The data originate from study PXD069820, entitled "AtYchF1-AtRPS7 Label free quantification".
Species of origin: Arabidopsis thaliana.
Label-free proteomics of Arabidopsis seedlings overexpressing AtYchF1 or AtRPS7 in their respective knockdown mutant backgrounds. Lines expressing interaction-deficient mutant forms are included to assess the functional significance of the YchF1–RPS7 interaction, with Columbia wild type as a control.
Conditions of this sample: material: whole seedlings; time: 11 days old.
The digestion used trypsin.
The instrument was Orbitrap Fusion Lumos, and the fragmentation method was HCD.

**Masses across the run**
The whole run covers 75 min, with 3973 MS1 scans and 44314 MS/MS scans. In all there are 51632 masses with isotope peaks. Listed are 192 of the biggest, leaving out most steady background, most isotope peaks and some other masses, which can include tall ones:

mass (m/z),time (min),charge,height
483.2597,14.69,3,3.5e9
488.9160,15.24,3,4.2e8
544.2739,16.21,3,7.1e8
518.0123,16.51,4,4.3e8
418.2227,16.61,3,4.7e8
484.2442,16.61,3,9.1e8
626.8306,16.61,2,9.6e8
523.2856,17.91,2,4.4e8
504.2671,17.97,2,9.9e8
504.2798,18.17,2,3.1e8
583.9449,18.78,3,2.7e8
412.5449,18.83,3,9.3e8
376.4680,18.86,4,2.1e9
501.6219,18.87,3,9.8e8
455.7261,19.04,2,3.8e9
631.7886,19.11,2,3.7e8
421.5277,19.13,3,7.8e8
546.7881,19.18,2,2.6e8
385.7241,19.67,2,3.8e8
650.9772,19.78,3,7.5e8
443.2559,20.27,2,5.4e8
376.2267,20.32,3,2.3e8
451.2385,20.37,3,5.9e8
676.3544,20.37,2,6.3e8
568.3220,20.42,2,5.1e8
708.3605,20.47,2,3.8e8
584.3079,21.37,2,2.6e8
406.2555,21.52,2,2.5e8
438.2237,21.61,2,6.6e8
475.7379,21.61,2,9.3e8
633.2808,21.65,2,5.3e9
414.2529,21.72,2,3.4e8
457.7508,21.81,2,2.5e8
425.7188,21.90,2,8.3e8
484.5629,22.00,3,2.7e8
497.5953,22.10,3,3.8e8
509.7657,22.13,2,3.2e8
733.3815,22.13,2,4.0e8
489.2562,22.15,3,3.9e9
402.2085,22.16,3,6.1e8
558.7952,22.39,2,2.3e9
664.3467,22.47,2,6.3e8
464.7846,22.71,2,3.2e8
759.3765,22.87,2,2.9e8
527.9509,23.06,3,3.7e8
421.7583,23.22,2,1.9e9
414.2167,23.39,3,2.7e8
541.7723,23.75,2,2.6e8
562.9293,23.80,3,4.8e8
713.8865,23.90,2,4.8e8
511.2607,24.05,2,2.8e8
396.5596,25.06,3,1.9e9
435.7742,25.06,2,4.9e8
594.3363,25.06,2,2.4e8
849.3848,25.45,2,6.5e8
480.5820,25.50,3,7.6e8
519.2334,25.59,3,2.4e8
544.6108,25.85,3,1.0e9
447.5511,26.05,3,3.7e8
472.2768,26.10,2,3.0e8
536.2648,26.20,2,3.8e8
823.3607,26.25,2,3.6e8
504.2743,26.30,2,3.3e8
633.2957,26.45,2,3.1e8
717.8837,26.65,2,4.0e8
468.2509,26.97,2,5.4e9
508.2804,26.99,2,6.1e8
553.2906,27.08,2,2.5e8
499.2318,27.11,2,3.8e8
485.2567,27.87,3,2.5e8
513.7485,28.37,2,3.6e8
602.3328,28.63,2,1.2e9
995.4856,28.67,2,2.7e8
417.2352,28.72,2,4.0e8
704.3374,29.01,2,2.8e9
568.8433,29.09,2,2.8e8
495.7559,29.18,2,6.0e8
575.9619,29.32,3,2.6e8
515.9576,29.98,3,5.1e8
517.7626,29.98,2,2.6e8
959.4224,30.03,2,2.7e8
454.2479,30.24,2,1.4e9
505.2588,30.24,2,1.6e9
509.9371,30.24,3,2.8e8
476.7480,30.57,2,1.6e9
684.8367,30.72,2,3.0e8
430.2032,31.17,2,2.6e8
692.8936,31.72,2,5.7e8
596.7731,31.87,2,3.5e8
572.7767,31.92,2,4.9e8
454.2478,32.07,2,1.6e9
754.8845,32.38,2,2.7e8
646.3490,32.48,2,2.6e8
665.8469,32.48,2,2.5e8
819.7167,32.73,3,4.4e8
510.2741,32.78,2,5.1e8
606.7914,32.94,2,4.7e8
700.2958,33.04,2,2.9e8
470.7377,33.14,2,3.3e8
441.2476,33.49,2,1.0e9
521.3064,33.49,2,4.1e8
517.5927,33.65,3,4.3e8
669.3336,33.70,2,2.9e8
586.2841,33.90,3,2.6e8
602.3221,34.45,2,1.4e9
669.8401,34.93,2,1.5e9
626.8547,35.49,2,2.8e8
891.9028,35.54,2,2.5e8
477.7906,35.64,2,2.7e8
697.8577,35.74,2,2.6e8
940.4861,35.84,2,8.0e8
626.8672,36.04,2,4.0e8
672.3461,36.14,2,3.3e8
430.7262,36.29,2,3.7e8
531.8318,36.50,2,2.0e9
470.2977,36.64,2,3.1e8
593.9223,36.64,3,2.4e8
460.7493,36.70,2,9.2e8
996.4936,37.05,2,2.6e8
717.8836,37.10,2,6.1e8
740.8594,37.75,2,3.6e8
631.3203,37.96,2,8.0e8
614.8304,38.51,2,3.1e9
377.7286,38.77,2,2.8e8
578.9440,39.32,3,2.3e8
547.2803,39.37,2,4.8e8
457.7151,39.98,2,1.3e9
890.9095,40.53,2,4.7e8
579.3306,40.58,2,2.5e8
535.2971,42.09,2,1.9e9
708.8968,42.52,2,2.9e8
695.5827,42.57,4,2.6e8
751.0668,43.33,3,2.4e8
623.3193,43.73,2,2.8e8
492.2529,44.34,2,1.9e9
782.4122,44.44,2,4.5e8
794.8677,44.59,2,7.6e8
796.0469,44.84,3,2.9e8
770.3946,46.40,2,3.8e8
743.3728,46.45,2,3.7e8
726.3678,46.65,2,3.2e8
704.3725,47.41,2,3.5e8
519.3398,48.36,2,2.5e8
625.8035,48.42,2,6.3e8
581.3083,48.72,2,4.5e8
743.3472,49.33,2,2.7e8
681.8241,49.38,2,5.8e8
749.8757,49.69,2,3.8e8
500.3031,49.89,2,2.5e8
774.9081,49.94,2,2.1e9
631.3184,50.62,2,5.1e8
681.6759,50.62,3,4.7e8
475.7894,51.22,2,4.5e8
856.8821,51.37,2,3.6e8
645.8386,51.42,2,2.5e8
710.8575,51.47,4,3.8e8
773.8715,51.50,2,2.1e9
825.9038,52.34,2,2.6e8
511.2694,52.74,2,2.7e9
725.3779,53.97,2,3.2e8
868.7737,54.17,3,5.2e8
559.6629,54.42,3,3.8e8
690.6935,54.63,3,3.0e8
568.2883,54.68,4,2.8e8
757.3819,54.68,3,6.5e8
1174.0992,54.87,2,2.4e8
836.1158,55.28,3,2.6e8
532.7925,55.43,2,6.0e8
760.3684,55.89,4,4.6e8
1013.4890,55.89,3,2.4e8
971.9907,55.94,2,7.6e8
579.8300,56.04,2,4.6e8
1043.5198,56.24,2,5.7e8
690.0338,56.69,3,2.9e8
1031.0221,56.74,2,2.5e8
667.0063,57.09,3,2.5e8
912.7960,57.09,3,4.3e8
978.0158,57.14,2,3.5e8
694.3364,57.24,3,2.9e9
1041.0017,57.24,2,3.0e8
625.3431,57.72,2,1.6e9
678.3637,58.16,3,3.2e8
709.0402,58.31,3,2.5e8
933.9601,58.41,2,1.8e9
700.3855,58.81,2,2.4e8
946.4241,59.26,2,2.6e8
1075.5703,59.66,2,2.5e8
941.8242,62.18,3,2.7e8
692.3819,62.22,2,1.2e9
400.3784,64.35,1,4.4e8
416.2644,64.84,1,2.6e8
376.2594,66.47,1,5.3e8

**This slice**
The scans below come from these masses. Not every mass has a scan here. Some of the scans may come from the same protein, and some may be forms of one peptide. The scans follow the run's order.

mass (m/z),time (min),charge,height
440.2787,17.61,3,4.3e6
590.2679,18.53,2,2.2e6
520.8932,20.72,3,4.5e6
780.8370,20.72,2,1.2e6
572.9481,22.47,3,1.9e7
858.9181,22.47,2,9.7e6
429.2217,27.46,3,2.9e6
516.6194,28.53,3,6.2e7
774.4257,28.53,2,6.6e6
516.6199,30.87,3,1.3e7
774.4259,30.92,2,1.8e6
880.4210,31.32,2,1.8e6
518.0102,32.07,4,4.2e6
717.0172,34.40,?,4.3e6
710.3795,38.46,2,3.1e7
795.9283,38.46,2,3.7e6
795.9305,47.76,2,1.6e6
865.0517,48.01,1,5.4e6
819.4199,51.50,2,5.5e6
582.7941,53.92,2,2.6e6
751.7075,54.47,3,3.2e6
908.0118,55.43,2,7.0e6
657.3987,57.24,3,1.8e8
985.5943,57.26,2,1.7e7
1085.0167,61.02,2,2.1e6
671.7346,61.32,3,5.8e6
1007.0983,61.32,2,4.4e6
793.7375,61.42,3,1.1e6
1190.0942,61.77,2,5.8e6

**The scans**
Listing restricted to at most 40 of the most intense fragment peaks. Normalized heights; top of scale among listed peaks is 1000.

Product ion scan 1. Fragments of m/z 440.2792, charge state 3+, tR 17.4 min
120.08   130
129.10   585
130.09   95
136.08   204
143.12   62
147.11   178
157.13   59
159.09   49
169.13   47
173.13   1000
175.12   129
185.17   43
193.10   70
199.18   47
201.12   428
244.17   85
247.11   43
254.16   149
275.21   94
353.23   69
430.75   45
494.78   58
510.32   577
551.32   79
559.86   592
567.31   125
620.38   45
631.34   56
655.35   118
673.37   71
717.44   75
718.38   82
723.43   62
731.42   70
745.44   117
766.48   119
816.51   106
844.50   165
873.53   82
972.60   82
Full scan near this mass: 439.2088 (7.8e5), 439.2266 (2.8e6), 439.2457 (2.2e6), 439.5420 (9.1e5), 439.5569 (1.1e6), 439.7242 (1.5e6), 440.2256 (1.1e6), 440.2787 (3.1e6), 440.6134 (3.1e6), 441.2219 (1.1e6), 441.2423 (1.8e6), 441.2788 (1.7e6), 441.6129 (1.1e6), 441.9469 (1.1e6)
Sequence: SIVPRPPPSLKK
Estimated confidence: 99%
Other possibilities: n/a
Protein: Large ribosomal subunit protein uL29c (RPL29, Q9FJP3)
Peak annotations: 129.10 -> y1-H2O, 130.09 -> y1-NH3, 147.11 -> y1, 173.13 -> a2, 201.12 -> b2, 254.16 -> int PR, 275.21 -> y2, 353.23 -> int VPR, 510.32 -> y9^2+, 559.86 -> y10^2+, 620.38 -> int PPPSLK, 766.48 -> y7, 816.51 -> a8, 844.50 -> b8

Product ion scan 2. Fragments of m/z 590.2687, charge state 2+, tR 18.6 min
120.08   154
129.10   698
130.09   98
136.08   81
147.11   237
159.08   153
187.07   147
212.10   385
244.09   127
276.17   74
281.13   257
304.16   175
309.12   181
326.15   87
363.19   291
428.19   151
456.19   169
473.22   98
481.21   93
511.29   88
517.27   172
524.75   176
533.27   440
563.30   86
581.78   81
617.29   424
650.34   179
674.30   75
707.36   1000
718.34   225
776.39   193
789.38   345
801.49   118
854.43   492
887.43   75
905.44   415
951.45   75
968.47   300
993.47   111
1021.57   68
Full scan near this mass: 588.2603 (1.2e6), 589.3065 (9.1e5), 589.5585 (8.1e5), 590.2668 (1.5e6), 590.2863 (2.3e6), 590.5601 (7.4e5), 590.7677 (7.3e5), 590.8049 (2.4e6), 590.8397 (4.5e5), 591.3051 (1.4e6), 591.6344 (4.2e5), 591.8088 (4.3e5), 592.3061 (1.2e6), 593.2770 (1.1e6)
Sequence: GEGFATPTDER
Estimated confidence: 99%
Other possibilities: n/a
Protein: Peptide methionine sulfoxide reductase B3 (MSRB3, Q9M0Z6)
Peak annotations: 120.08 -> immonium F, 159.08 -> a2, 187.07 -> b2, 244.09 -> b3, 304.16 -> y2, 617.29 -> y5, 718.34 -> y6, 789.38 -> y7, 993.47 -> y9
Likely interfering peptide: GGPNFGSTVSEK (2+, m/z 590.29): 147.11 -> y1, 212.10 -> b3, 326.15 -> b4, 363.19 -> y3, 473.22 -> b5, 563.30 -> y5, 650.34 -> y6, 707.36 -> y7, 854.43 -> y8, 968.47 -> y9

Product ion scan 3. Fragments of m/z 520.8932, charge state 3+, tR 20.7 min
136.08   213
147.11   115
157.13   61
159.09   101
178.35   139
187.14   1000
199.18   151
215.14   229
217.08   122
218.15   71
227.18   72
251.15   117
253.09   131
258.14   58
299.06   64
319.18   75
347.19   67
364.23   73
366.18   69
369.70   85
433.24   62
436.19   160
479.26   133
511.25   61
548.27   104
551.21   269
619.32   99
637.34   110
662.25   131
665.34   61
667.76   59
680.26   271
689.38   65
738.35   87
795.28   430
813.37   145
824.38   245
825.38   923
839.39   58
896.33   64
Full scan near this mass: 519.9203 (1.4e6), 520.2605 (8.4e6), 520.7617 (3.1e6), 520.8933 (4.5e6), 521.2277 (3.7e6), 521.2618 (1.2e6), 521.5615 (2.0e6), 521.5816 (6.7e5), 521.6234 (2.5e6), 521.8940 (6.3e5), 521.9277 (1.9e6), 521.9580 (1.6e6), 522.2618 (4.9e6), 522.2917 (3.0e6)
Sequence: ILHDWTDEDC(+57.02)EK
Estimated confidence: 99%
Other possibilities: n/a
Protein: Indole glucosinolate O-methyltransferase 5 (IGMT5, Q9SRD4)
Peak annotations: 147.11 -> y1, 159.09 -> immonium W, 199.18 -> a2, 227.18 -> b2, 258.14 -> y2-H2O, 364.23 -> b3, 366.18 -> int LHD, 436.19 -> y3, 479.26 -> b4, 551.21 -> y4, 662.25 -> y5-H2O, 665.34 -> b5, 667.76 -> y10^2+, 680.26 -> y5, 795.28 -> y6, 896.33 -> y7

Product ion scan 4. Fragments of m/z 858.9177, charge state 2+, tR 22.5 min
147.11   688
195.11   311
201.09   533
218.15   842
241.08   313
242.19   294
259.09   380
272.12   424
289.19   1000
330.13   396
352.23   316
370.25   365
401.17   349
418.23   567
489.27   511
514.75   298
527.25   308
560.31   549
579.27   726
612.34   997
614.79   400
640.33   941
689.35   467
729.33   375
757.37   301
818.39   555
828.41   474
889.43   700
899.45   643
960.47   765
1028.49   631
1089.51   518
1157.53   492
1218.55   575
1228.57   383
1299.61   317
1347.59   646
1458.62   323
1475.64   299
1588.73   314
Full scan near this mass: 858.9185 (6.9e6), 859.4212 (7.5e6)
Sequence: KLQEEEAAEEAAEAAK
Estimated confidence: 99%
Other possibilities: n/a
Protein: Large ribosomal subunit protein uL29c (RPL29, Q9FJP3)
Peak annotations: 147.11 -> y1, 201.09 -> int EA, 218.15 -> y2, 241.08 -> int EE-H2O, 242.19 -> b2, 259.09 -> int EE, 272.12 -> int EAA, 289.19 -> y3, 330.13 -> int EEA, 352.23 -> b3-H2O, 370.25 -> b3, 401.17 -> int EEAA, 418.23 -> y4, 489.27 -> y5, 514.75 -> b9^2+, 560.31 -> y6, 579.27 -> b10^2+, 614.79 -> b11^2+, 689.35 -> y7, 729.33 -> y14-H2O^2+, 757.37 -> b6, 818.39 -> y8, 828.41 -> b7, 889.43 -> y9, 899.45 -> b8, 960.47 -> y10, 1028.49 -> b9, 1089.51 -> y11, 1157.53 -> b10, 1218.55 -> y12, 1228.57 -> b11, 1299.61 -> b12, 1347.59 -> y13, 1458.62 -> y14-NH3, 1475.64 -> y14, 1588.73 -> y15

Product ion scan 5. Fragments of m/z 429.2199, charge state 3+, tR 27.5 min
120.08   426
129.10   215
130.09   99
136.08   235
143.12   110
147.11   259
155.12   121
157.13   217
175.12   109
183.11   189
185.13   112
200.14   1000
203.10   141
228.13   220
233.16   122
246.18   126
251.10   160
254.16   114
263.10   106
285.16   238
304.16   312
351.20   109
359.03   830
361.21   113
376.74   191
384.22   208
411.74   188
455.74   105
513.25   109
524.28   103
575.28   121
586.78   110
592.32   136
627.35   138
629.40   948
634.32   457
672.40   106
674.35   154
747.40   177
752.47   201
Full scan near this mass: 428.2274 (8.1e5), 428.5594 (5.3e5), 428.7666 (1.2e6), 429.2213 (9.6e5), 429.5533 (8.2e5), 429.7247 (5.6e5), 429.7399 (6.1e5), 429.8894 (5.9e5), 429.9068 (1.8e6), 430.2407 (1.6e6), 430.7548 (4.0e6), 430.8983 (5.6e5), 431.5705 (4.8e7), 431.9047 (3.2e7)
Sequence: LFDYISKDER
Estimated confidence: 99%
Other possibilities: n/a
Protein: Indole glucosinolate O-methyltransferase 5 (IGMT5, Q9SRD4)
Peak annotations: 120.08 -> immonium F, 136.08 -> immonium Y, 175.12 -> y1, 233.16 -> a2, 304.16 -> y2, 455.74 -> y7^2+, 513.25 -> y8^2+, 586.78 -> y9^2+, 634.32 -> y5, 747.40 -> y6

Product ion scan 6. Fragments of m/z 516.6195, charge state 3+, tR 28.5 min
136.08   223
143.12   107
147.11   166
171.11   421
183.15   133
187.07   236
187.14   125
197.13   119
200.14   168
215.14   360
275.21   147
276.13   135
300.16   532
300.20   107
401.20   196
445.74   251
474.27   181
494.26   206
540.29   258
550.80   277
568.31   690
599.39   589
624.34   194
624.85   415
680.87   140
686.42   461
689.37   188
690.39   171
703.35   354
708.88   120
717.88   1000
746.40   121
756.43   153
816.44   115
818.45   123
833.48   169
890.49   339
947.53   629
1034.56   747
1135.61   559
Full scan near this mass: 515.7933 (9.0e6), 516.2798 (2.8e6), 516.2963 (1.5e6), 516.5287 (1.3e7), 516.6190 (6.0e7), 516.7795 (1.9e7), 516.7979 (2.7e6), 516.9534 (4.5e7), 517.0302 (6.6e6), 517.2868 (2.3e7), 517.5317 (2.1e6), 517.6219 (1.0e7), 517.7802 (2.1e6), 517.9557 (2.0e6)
Sequence: IGEITSGGFSPNLKK
Estimated confidence: 99%
Other possibilities: n/a
Protein: Aminomethyltransferase, mitochondrial (GDCST, O65396)
Peak annotations: 143.12 -> a2, 147.11 -> y1, 171.11 -> b2, 187.07 -> int GE, 187.14 -> int IT-CO, 197.13 -> int IT-H2O, 215.14 -> int IT, 275.21 -> y2, 300.16 -> b3, 300.20 -> y5^2+, 401.20 -> int GEIT, 474.27 -> y9^2+, 568.31 -> y11^2+, 599.39 -> y5, 624.85 -> y12^2+, 686.42 -> y6, 689.37 -> y13^2+, 708.88 -> y14-H2O^2+, 717.88 -> y14^2+, 833.48 -> y7, 947.53 -> y9, 1034.56 -> y10, 1135.61 -> y11

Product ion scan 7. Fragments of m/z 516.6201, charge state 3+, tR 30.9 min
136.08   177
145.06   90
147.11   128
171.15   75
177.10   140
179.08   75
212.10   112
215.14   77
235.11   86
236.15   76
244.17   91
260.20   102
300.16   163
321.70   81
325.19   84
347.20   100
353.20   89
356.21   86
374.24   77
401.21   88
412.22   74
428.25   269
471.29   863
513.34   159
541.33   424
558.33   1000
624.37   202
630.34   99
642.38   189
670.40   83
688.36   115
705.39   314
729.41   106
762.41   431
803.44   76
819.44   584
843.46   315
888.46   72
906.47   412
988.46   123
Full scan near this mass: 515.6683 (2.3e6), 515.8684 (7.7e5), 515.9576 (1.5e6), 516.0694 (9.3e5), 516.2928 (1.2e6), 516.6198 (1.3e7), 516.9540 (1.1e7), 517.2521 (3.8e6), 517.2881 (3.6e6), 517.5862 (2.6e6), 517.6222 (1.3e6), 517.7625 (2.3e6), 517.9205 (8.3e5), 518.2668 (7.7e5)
Sequence: KIGEITSGGFSPNLK
Estimated confidence: 99%
Other possibilities: n/a
Protein: Aminomethyltransferase, mitochondrial (GDCST, O65396)
Peak annotations: 145.06 -> int SG, 147.11 -> y1, 212.10 -> int PN, 215.14 -> int IT, 235.11 -> int FS, 236.15 -> y4^2+, 260.20 -> y2, 300.16 -> int IGE, 321.70 -> b6^2+, 325.19 -> int PNL, 353.20 -> y6^2+, 356.21 -> b7-H2O^2+, 374.24 -> y3, 412.22 -> int SPNL, 428.25 -> b4, 471.29 -> y4, 513.34 -> a5, 541.33 -> b5, 558.33 -> y5, 624.37 -> b6-H2O, 642.38 -> b6, 705.39 -> y6, 729.41 -> b7, 762.41 -> y7, 819.44 -> y8, 843.46 -> b9, 888.46 -> y9-H2O, 906.47 -> y9

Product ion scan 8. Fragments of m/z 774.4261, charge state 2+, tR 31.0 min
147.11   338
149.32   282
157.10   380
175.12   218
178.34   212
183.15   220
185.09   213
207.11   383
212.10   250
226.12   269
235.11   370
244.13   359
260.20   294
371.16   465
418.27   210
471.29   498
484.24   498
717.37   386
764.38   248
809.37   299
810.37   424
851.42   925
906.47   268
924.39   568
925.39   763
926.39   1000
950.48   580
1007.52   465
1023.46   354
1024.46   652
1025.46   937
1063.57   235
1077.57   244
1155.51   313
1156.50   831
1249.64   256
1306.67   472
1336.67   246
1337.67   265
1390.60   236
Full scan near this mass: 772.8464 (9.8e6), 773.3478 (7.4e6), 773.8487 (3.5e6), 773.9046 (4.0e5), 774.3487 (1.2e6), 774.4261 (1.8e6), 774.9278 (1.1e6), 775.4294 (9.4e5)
Same neutral mass as scan 7, at another charge and at about the same time. Shared peaks include scan 7's y1, y2, y4 and y9.
Sequence: KIGEITSGGFSPNLK
Estimated confidence: 99%
Other possibilities: n/a
Protein: Aminomethyltransferase, mitochondrial (GDCST, O65396)
Peak annotations: 147.11 -> y1, 260.20 -> y2, 471.29 -> y4, 906.47 -> y9, 1007.52 -> y10, 1077.57 -> b11, 1249.64 -> y12, 1306.67 -> y13

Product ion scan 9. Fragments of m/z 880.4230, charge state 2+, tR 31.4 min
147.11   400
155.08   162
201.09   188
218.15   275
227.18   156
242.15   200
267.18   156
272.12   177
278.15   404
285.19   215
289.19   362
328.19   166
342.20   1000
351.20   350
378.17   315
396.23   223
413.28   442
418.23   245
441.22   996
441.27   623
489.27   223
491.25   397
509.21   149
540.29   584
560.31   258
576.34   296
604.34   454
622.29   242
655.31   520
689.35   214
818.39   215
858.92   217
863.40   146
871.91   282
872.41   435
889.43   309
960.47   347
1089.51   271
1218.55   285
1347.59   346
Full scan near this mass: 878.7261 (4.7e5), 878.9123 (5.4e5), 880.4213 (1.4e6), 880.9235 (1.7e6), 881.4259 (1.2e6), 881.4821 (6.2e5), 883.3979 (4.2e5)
Compared with scan 4, the neutral mass is about 43.01 Da heavier. The peaks in common include scan 4's y6, y7, y8, y9, y10, y11, y12 and y13. Shifted by that mass: that scan's b2 to 285.19.
Sequence: (+43.01)-KLQEEEAAEEAAEAAK
Estimated confidence: 85%
Other possibilities: n/a
Protein: Large ribosomal subunit protein uL29c (RPL29, Q9FJP3)
Peak annotations: 147.11 -> y1, 218.15 -> y2, 267.18 -> b2-H2O, 272.12 -> int EAA, 285.19 -> b2, 289.19 -> y3, 396.23 -> b3-NH3, 418.23 -> y4, 489.27 -> y5, 560.31 -> y6, 689.35 -> y7, 818.39 -> y8, 871.91 -> p-NH3^2+, 872.41 -> p-NH3^2+ isotope, 889.43 -> y9, 960.47 -> y10, 1089.51 -> y11, 1218.55 -> y12, 1347.59 -> y13

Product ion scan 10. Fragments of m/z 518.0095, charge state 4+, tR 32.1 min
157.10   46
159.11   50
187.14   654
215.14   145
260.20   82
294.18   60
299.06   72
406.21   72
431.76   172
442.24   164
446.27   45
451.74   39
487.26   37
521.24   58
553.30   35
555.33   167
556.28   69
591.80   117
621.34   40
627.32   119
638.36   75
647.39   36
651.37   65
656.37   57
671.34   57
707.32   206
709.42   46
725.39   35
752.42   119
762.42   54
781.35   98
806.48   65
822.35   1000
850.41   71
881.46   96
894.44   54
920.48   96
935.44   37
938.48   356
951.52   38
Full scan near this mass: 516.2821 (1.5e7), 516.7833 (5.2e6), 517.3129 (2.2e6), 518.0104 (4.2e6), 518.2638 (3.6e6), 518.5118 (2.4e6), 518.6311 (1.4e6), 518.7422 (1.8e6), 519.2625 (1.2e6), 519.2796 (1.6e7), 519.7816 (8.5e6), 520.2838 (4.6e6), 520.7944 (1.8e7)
Sequence: RIEINC(+57.02)ATC(+57.02)GGHLGHVFK
Estimated confidence: 60%
Other possibilities: n/a
Protein: Peptide methionine sulfoxide reductase B3 (MSRB3, Q9M0Z6), if the peptide is right
Peak annotations: 294.18 -> y2, 556.28 -> y10^2+, 951.52 -> y9

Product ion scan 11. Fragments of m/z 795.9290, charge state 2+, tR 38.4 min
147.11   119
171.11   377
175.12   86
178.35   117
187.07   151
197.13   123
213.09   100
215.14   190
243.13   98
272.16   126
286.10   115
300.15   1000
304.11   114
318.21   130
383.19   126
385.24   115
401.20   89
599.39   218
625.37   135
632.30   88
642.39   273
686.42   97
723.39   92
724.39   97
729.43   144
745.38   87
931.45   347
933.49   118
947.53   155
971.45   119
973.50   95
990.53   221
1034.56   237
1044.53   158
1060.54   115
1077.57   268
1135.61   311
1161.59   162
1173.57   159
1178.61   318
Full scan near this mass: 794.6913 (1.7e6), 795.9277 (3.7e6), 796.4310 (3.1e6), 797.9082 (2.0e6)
Relative to scan 6, the neutral mass is about 43.01 Da heavier. The peaks in common include scan 6's b2, b3 and y1. Moved by the same mass: scan 6's y2 to 318.21, y5 to 642.39, y6 to 729.43, y9 to 990.53, y10 to 1077.57.
Sequence: IGEITSGGFSPNLK(+43.01)K
Estimated confidence: 85%
Other possibilities: n/a
Protein: Aminomethyltransferase, mitochondrial (GDCST, O65396)
Peak annotations: 147.11 -> y1, 171.11 -> b2, 187.07 -> int GE, 197.13 -> int IT-H2O, 215.14 -> int IT, 243.13 -> int EI, 272.16 -> a3, 300.15 -> b3, 318.21 -> y2, 401.20 -> int GEIT, 625.37 -> y5-NH3, 642.39 -> y5, 729.43 -> y6, 931.45 -> b10-H2O, 973.50 -> y9-NH3, 990.53 -> y9, 1060.54 -> y10-NH3, 1077.57 -> y10, 1161.59 -> y11-NH3, 1178.61 -> y11

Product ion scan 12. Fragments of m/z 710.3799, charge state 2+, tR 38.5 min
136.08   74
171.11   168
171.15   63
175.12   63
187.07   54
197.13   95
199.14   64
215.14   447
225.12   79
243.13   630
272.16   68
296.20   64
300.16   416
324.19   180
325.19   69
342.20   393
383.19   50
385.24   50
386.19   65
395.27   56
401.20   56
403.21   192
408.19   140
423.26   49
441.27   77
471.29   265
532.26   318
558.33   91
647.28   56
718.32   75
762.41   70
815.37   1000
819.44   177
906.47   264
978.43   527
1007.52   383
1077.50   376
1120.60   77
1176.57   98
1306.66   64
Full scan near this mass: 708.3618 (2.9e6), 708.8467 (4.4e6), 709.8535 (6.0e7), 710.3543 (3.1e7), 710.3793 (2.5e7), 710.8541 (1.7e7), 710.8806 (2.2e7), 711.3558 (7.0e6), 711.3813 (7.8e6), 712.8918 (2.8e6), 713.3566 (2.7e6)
Relative to scan 6, the neutral mass is about 128.09 Da lighter. The peaks in common include scan 6's b2 and b3. Shifted by that mass: that scan's y5 to 471.29 (y4 here), y6 to 558.33 (y5 here), y9 to 819.44 (y8 here), y10 to 906.47 (y9 here), y11 to 1007.52 (y10 here).
Sequence: IGEITSGGFSPNLK
Estimated confidence: 99%
Other possibilities: n/a
Protein: Aminomethyltransferase, mitochondrial (GDCST, O65396)
Peak annotations: 171.11 -> b2, 272.16 -> a3, 300.16 -> b3, 401.20 -> int GEIT, 471.29 -> y4, 558.33 -> y5, 762.41 -> y7, 819.44 -> y8, 906.47 -> y9, 1007.52 -> y10, 1120.60 -> y11, 1306.66 -> y13
Likely interfering peptide: ELVVYPADEPMR (2+, m/z 709.85): 175.12 -> y1, 243.13 -> b2, 342.20 -> b3, 403.21 -> y3, 441.27 -> b4, 532.26 -> y4, 647.28 -> y5, 718.32 -> y6, 815.37 -> y7, 978.43 -> y8, 1077.50 -> y9, 1176.57 -> y10

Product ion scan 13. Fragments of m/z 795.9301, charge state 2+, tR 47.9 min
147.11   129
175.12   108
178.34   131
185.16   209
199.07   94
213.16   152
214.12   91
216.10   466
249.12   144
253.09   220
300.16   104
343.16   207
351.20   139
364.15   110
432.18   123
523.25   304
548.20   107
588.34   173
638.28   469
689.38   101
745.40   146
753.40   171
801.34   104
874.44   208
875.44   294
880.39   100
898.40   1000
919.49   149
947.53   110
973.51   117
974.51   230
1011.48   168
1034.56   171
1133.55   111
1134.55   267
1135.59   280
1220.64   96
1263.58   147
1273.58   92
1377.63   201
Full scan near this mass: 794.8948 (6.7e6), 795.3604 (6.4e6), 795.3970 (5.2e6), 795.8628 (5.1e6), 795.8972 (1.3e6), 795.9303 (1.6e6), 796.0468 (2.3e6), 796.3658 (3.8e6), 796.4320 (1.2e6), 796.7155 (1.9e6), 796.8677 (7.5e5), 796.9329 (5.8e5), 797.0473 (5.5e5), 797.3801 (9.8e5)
Sequence: (+43.01)-IGEITSGGFSPNLKK
Estimated confidence: 35%
Other possibilities: n/a
Protein: Aminomethyltransferase, mitochondrial (GDCST, O65396), if the peptide is right
Peak annotations: 147.11 -> y1, 214.12 -> b2, 343.16 -> b3, 947.53 -> y9, 1034.56 -> y10

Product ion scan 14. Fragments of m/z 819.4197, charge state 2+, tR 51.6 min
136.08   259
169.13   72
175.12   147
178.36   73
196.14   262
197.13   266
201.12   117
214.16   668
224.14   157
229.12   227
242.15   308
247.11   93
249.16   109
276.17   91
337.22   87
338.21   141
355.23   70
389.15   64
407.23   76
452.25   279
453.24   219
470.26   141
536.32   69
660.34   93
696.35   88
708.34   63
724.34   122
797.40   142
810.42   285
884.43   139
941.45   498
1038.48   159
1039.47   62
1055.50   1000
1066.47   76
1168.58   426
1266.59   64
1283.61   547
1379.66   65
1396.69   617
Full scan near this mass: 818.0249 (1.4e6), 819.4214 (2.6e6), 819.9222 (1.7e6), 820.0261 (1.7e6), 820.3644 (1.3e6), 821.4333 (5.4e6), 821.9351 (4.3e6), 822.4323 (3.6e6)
Sequence: QILDINGSTC(+57.02)FLTR
Estimated confidence: 99%
Other possibilities: n/a
Protein: Aminomethyltransferase, mitochondrial (GDCST, O65396)
Peak annotations: 175.12 -> y1, 201.12 -> int LD-CO, 214.16 -> a2, 224.14 -> b2-H2O, 229.12 -> int LD, 242.15 -> b2, 276.17 -> y2, 337.22 -> b3-H2O, 338.21 -> b3-NH3, 355.23 -> b3, 452.25 -> b4-H2O, 453.24 -> b4-NH3, 470.26 -> b4, 536.32 -> y4, 696.35 -> y5, 797.40 -> y6, 810.42 -> p-H2O^2+, 884.43 -> y7, 941.45 -> y8, 1038.48 -> y9-NH3, 1055.50 -> y9, 1168.58 -> y10, 1266.59 -> y11-NH3, 1283.61 -> y11, 1379.66 -> y12-NH3, 1396.69 -> y12

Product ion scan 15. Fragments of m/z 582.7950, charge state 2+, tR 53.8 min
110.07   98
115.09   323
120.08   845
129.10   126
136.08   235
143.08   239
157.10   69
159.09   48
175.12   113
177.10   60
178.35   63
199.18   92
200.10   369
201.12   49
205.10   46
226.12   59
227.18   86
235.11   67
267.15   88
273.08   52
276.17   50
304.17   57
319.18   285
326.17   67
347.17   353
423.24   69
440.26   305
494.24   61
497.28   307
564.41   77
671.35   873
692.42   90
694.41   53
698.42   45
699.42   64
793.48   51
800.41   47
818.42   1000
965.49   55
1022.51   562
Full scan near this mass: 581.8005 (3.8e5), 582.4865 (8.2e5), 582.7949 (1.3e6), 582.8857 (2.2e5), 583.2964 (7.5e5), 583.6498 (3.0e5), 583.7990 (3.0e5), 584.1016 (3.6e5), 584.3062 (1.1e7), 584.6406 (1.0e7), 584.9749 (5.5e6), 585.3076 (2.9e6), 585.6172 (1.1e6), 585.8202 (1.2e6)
Sequence: (+43.01)-VGFFSSGPPAR
Estimated confidence: 90%
Other possibilities: n/a
Protein: Aminomethyltransferase, mitochondrial (GDCST, O65396)
Peak annotations: 115.09 -> a1, 120.08 -> immonium F, 143.08 -> b1, 175.12 -> y1, 177.10 -> int GF-CO, 200.10 -> b2, 205.10 -> int GF, 235.11 -> int FS, 319.18 -> a3, 347.17 -> b3, 423.24 -> y4-NH3, 440.26 -> y4, 494.24 -> b4, 497.28 -> y5, 671.35 -> y7, 800.41 -> y8-H2O, 818.42 -> y8, 965.49 -> y9, 1022.51 -> y10

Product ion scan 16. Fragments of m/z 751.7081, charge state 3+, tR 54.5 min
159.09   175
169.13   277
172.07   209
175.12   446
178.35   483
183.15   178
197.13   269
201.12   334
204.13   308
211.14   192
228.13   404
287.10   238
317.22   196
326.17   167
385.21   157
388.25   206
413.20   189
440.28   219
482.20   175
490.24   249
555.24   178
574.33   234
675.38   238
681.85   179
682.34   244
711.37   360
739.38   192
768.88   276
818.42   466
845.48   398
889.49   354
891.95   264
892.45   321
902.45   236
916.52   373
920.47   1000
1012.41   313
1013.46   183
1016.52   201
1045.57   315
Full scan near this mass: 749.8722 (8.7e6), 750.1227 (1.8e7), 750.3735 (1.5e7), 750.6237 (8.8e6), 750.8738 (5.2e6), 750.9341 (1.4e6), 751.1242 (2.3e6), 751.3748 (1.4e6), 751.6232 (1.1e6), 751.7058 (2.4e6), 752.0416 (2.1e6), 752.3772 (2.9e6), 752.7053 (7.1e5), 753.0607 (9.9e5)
Sequence: GNDMEQHISPVEAGLTWAIGK
Estimated confidence: 99%
Other possibilities: n/a
Protein: Aminomethyltransferase, mitochondrial (GDCST, O65396)
Peak annotations: 159.09 -> immonium W, 172.07 -> b2, 204.13 -> y2, 287.10 -> b3, 317.22 -> y3, 326.17 -> int PVE, 388.25 -> y4, 413.20 -> int SPVE, 555.24 -> b10^2+, 574.33 -> y5, 675.38 -> y6, 845.48 -> y8, 916.52 -> y9, 1012.41 -> b9, 1045.57 -> y10

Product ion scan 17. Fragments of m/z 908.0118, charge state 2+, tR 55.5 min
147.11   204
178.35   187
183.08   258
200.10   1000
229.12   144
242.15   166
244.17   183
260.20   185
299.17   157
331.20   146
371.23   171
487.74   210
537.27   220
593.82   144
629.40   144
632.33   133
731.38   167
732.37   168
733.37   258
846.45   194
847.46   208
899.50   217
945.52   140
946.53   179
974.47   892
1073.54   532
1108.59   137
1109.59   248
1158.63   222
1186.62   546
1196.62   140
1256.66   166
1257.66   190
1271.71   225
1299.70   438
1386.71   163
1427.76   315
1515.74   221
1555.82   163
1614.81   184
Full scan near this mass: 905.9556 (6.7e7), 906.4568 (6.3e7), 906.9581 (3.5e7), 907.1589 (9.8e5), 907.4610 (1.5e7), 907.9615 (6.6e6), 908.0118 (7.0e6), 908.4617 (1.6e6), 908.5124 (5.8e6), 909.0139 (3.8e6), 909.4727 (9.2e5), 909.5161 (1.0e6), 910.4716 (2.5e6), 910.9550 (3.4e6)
Sequence: RAEGGFLGADVILQQLK
Estimated confidence: 99%
Other possibilities: n/a
Protein: Aminomethyltransferase, mitochondrial (GDCST, O65396)
Peak annotations: 147.11 -> y1, 242.15 -> int LQ, 260.20 -> y2, 371.23 -> y3-NH3, 487.74 -> b10^2+, 537.27 -> b11^2+, 593.82 -> b12^2+, 629.40 -> y5, 731.38 -> b7, 899.50 -> p-NH3^2+, 974.47 -> b10, 1073.54 -> b11, 1158.63 -> a12, 1186.62 -> b12, 1271.71 -> a13, 1299.70 -> b13, 1427.76 -> b14, 1555.82 -> b15

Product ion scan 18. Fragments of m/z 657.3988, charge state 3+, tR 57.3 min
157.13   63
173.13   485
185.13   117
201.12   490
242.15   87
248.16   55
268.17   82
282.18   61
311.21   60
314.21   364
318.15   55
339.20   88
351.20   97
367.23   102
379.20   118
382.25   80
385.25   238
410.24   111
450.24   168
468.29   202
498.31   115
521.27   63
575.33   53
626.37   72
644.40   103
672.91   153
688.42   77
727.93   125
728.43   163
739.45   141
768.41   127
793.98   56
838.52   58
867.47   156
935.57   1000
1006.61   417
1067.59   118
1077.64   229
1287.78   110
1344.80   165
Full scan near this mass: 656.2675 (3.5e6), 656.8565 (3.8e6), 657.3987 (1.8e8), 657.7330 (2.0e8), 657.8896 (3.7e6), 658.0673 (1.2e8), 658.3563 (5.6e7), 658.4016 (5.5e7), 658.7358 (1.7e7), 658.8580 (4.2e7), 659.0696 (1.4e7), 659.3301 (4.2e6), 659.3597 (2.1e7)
Sequence: SLLALQGPLAAPVLQHLTK
Estimated confidence: 99%
Other possibilities: n/a
Protein: Aminomethyltransferase, mitochondrial (GDCST, O65396)
Peak annotations: 157.13 -> int LA-CO, 173.13 -> a2, 185.13 -> int LA, 201.12 -> b2, 242.15 -> int LQ, 248.16 -> y2, 268.17 -> int GPL, 282.18 -> int PLA, 314.21 -> b3, 339.20 -> int GPLA, 367.23 -> b4-H2O, 385.25 -> b4, 468.29 -> y8^2+, 498.31 -> y4, 575.33 -> int PVLQH, 626.37 -> y5, 644.40 -> y12^2+, 672.91 -> y13^2+, 688.42 -> int PVLQHL, 727.93 -> y14-H2O^2+, 728.43 -> y14-NH3^2+, 739.45 -> y6, 838.52 -> y7, 935.57 -> y8, 1006.61 -> y9, 1077.64 -> y10, 1287.78 -> y12

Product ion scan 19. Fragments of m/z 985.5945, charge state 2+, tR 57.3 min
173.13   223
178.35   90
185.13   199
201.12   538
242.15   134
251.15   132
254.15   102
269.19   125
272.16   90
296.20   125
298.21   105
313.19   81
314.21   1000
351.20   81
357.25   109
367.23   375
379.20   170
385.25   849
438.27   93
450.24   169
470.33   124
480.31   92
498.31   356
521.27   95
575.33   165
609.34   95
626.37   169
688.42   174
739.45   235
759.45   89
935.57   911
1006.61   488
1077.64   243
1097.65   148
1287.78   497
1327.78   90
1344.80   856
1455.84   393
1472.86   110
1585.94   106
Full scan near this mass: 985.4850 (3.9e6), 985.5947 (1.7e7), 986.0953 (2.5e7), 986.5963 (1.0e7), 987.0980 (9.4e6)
The same neutral mass as scan 18, in a different charge state and at about the same time. Recurring here: scan 18's b3, b4, y5, y6, y8, y9, y10 and y12.
Sequence: SLLALQGPLAAPVLQHLTK
Estimated confidence: 99%
Other possibilities: n/a
Protein: Aminomethyltransferase, mitochondrial (GDCST, O65396)
Peak annotations: 173.13 -> a2, 185.13 -> int LA, 201.12 -> b2, 242.15 -> int LQ, 251.15 -> int HL, 296.20 -> b3-H2O, 298.21 -> int LLA, 313.19 -> int ALQ, 314.21 -> b3, 357.25 -> a4, 367.23 -> b4-H2O, 385.25 -> b4, 438.27 -> int PVLQ, 575.33 -> int PVLQH, 609.34 -> y5-NH3, 626.37 -> y5, 688.42 -> int PVLQHL, 739.45 -> y6, 935.57 -> y8, 1006.61 -> y9, 1077.64 -> y10, 1287.78 -> y12, 1585.94 -> y15

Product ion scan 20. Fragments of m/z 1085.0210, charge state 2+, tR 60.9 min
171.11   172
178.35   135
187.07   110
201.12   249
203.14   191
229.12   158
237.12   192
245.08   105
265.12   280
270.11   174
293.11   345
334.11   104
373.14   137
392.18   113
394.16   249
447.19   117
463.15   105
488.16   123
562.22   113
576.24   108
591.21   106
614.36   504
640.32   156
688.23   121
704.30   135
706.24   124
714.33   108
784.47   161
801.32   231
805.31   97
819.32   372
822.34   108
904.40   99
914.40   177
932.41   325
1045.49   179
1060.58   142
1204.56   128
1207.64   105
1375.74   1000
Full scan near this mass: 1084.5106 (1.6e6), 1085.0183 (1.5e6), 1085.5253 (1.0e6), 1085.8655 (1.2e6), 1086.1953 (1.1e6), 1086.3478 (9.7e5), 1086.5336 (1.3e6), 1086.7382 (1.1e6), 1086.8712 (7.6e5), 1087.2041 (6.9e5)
Sequence: FN(+0.98)AGC(+57.02)GWPAFFEGIPGAITR
Estimated confidence: 45%
Other possibilities: FNAGC(+57.02)GWPAFFEGIPGAITR selected as M+1 - 45%
Protein: Peptide methionine sulfoxide reductase B3 (MSRB3, Q9M0Z6)
Peak annotations (top candidate): 614.36 -> y6, 784.47 -> y8, 1060.58 -> y10, 1207.64 -> y11, 1375.74 -> y13

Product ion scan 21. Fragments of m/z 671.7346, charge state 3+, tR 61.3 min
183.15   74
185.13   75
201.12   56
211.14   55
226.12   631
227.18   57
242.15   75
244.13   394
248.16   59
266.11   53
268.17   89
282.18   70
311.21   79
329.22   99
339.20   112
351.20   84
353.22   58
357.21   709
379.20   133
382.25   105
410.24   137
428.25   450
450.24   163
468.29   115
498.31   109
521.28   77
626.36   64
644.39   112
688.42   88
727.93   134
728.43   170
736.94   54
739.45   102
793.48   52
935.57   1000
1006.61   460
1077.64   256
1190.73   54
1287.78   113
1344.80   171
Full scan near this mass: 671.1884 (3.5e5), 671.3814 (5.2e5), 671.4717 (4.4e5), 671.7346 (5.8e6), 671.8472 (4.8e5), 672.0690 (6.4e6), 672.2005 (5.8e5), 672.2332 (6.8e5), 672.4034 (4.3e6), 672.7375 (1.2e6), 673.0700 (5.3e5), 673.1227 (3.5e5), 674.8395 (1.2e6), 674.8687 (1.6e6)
Compared with scan 18, the neutral mass is about 43.01 Da heavier. Recurring here: that scan's y5, y6, y8, y8^2+, y9, y10, y12 and y12^2+. Shifted by that mass: that scan's b2 to 244.13, b3 to 357.21, b4 to 428.25.
Sequence: (+43.01)-SLLALQGPLAAPVLQHLTK
Estimated confidence: 90%
Other possibilities: n/a
Protein: Aminomethyltransferase, mitochondrial (GDCST, O65396)
Peak annotations: 183.15 -> int PL-CO, 185.13 -> int LA, 211.14 -> int PL, 226.12 -> b2-H2O, 227.18 -> int LL, 242.15 -> int LQ, 244.13 -> b2, 248.16 -> y2, 268.17 -> int GPL, 282.18 -> int PLA, 329.22 -> a3, 339.20 -> b3-H2O, 353.22 -> int PLAA, 357.21 -> b3, 410.24 -> b4-H2O, 428.25 -> b4, 468.29 -> y8^2+, 498.31 -> y4, 626.36 -> y5, 644.39 -> y12^2+, 688.42 -> int PVLQHL, 727.93 -> y14-H2O^2+, 728.43 -> y14-NH3^2+, 736.94 -> y14^2+, 739.45 -> y6, 793.48 -> y15^2+, 935.57 -> y8, 1006.61 -> y9, 1077.64 -> y10, 1190.73 -> y11, 1287.78 -> y12, 1344.80 -> y13

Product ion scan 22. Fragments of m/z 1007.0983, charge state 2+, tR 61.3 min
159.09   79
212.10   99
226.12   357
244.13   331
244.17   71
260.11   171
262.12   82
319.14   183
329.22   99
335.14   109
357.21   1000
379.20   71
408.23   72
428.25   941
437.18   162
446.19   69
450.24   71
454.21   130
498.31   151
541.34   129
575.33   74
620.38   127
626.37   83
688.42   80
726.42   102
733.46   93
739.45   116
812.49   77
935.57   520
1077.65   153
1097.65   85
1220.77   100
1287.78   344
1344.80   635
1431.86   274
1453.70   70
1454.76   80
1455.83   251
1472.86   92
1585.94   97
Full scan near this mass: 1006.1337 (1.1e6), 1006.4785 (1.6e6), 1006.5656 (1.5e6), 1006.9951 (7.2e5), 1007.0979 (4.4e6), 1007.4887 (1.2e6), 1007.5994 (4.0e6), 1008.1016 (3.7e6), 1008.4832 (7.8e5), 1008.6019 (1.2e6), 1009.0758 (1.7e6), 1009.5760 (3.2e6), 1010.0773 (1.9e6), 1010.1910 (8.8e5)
The same neutral mass as scan 21, at another charge and at about the same time. Shared peaks include that scan's b4, y4, y5, y6, y8, y10, y12 and y13.
Sequence: (+43.01)-SLLALQGPLAAPVLQHLTK
Estimated confidence: 90%
Other possibilities: n/a
Protein: Aminomethyltransferase, mitochondrial (GDCST, O65396)
Peak annotations: 226.12 -> b2-H2O, 244.13 -> b2, 329.22 -> a3, 357.21 -> b3, 428.25 -> b4, 498.31 -> y4, 541.34 -> b5, 575.33 -> int PVLQH, 626.37 -> y5, 688.42 -> int PVLQHL, 726.42 -> b7, 739.45 -> y6, 935.57 -> y8, 1077.65 -> y10, 1287.78 -> y12, 1344.80 -> y13, 1455.83 -> y14-NH3, 1472.86 -> y14, 1585.94 -> y15

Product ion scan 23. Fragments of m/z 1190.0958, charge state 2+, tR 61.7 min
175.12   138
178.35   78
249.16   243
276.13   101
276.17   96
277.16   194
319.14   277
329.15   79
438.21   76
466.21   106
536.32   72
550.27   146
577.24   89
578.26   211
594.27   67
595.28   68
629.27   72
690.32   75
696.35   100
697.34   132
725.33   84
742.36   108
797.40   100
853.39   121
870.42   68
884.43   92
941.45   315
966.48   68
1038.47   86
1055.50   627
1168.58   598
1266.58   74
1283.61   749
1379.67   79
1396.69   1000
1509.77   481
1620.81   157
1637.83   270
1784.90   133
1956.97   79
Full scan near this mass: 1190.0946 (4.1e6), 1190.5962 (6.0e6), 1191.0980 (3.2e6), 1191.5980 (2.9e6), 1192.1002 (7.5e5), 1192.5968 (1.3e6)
Compared with scan 14, the neutral mass is about 741.35 Da heavier. Shared peaks include that scan's y5, y6, y7, y8, y9, y10, y11 and y12.
Sequence: LYFGNFQILDINGSTC(+57.02)FLTR
Estimated confidence: 99%
Other possibilities: n/a
Protein: Aminomethyltransferase, mitochondrial (GDCST, O65396)
Peak annotations: 175.12 -> y1, 249.16 -> a2, 276.13 -> int FQ, 276.17 -> y2, 277.16 -> b2, 319.14 -> int FGN, 466.21 -> int FGNF, 536.32 -> y4, 578.26 -> b5-NH3, 696.35 -> y5, 725.33 -> b6-NH3, 742.36 -> b6, 797.40 -> y6, 853.39 -> b7-NH3, 870.42 -> b7, 884.43 -> y7, 941.45 -> y8, 966.48 -> b8-NH3, 1038.47 -> y9-NH3, 1055.50 -> y9, 1168.58 -> y10, 1266.58 -> y11-NH3, 1283.61 -> y11, 1379.67 -> y12-NH3, 1396.69 -> y12, 1509.77 -> y13, 1620.81 -> y14-NH3, 1637.83 -> y14, 1784.90 -> y15

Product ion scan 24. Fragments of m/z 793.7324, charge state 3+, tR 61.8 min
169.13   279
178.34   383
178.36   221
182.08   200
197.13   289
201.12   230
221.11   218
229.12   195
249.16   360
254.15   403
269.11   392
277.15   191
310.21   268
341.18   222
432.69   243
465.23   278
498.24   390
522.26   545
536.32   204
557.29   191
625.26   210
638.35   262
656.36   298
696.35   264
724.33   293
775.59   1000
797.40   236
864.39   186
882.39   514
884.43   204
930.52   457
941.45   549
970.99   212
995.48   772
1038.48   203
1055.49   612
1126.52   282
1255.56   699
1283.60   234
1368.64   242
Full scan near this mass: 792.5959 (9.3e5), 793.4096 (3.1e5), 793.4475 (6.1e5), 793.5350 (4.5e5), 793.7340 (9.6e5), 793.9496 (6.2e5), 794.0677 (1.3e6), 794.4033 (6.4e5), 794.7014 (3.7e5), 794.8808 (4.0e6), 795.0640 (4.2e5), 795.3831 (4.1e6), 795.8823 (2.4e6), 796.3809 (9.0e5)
Same neutral mass as scan 23, in a different charge state and at about the same time. Shared peaks include that scan's b2, y4, y5, y6, y7, y8, y9 and y11.
Sequence: LYFGNFQILDINGSTC(+57.02)FLTR
Estimated confidence: 90%
Other possibilities: n/a
Protein: Aminomethyltransferase, mitochondrial (GDCST, O65396)
Peak annotations: 249.16 -> a2, 277.15 -> b2, 536.32 -> y4, 696.35 -> y5, 797.40 -> y6, 884.43 -> y7, 941.45 -> y8, 1055.49 -> y9, 1283.60 -> y11

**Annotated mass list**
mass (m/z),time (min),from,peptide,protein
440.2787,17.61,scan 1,SIVPRPPPSLKK,RPL29
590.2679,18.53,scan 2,GEGFATPTDER,MSRB3
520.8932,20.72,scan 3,ILHDWTDEDC(+57.02)EK,IGMT5
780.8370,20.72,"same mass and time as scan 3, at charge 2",ILHDWTDEDC(+57.02)EK,IGMT5
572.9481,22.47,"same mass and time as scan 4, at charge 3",KLQEEEAAEEAAEAAK,RPL29
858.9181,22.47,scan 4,KLQEEEAAEEAAEAAK,RPL29
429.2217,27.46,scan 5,LFDYISKDER,IGMT5
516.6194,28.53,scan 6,IGEITSGGFSPNLKK,GDCST
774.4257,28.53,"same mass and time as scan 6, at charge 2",IGEITSGGFSPNLKK,GDCST
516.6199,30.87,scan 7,KIGEITSGGFSPNLK,GDCST
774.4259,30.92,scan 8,KIGEITSGGFSPNLK,GDCST
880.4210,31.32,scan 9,(+43.01)-KLQEEEAAEEAAEAAK,RPL29
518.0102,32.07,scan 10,RIEINC(+57.02)ATC(+57.02)GGHLGHVFK (uncertain),"MSRB3, if the peptide is right"
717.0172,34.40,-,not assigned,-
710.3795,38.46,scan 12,IGEITSGGFSPNLK,GDCST
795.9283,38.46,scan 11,IGEITSGGFSPNLK(+43.01)K,GDCST
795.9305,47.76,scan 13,(+43.01)-IGEITSGGFSPNLKK (only a guess),"GDCST, if the peptide is right"
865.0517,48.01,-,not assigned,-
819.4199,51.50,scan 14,QILDINGSTC(+57.02)FLTR,GDCST
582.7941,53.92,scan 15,(+43.01)-VGFFSSGPPAR,GDCST
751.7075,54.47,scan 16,GNDMEQHISPVEAGLTWAIGK,GDCST
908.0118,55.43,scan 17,RAEGGFLGADVILQQLK,GDCST
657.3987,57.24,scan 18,SLLALQGPLAAPVLQHLTK,GDCST
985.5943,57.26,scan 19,SLLALQGPLAAPVLQHLTK,GDCST
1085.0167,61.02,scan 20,FN(+0.98)AGC(+57.02)GWPAFFEGIPGAITR (uncertain),MSRB3
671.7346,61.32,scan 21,(+43.01)-SLLALQGPLAAPVLQHLTK,GDCST
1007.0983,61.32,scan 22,(+43.01)-SLLALQGPLAAPVLQHLTK,GDCST
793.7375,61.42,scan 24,LYFGNFQILDINGSTC(+57.02)FLTR,GDCST
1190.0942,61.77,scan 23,LYFGNFQILDINGSTC(+57.02)FLTR,GDCST

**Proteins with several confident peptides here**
- Scans 1, 4 and 9: 2 peptides of Large ribosomal subunit protein uL29c (RPL29, Q9FJP3). These scans cover residues 145-171 of its 173 residues.
- Scans 2 and 20: 2 peptides of Peptide methionine sulfoxide reductase B3 (MSRB3, Q9M0Z6). These scans cover residues 104-123 and 149-159 of its 176 residues. Scan 10 may belong here too.
- Scans 3 and 5: 2 peptides of Indole glucosinolate O-methyltransferase 5 (IGMT5, Q9SRD4). These scans cover residues 165-174 and 268-279 of its 367 residues.
- Scans 6, 7, 8, 11, 12, 14, 15, 16, 17, 18, 19, 21, 22, 23 and 24: 9 peptides of Aminomethyltransferase, mitochondrial (GDCST, O65396). These scans cover residues 182-200, 206-225, 279-299, 302-318, 326-336 and 348-363 of its 408 residues. Scan 13 may belong here too.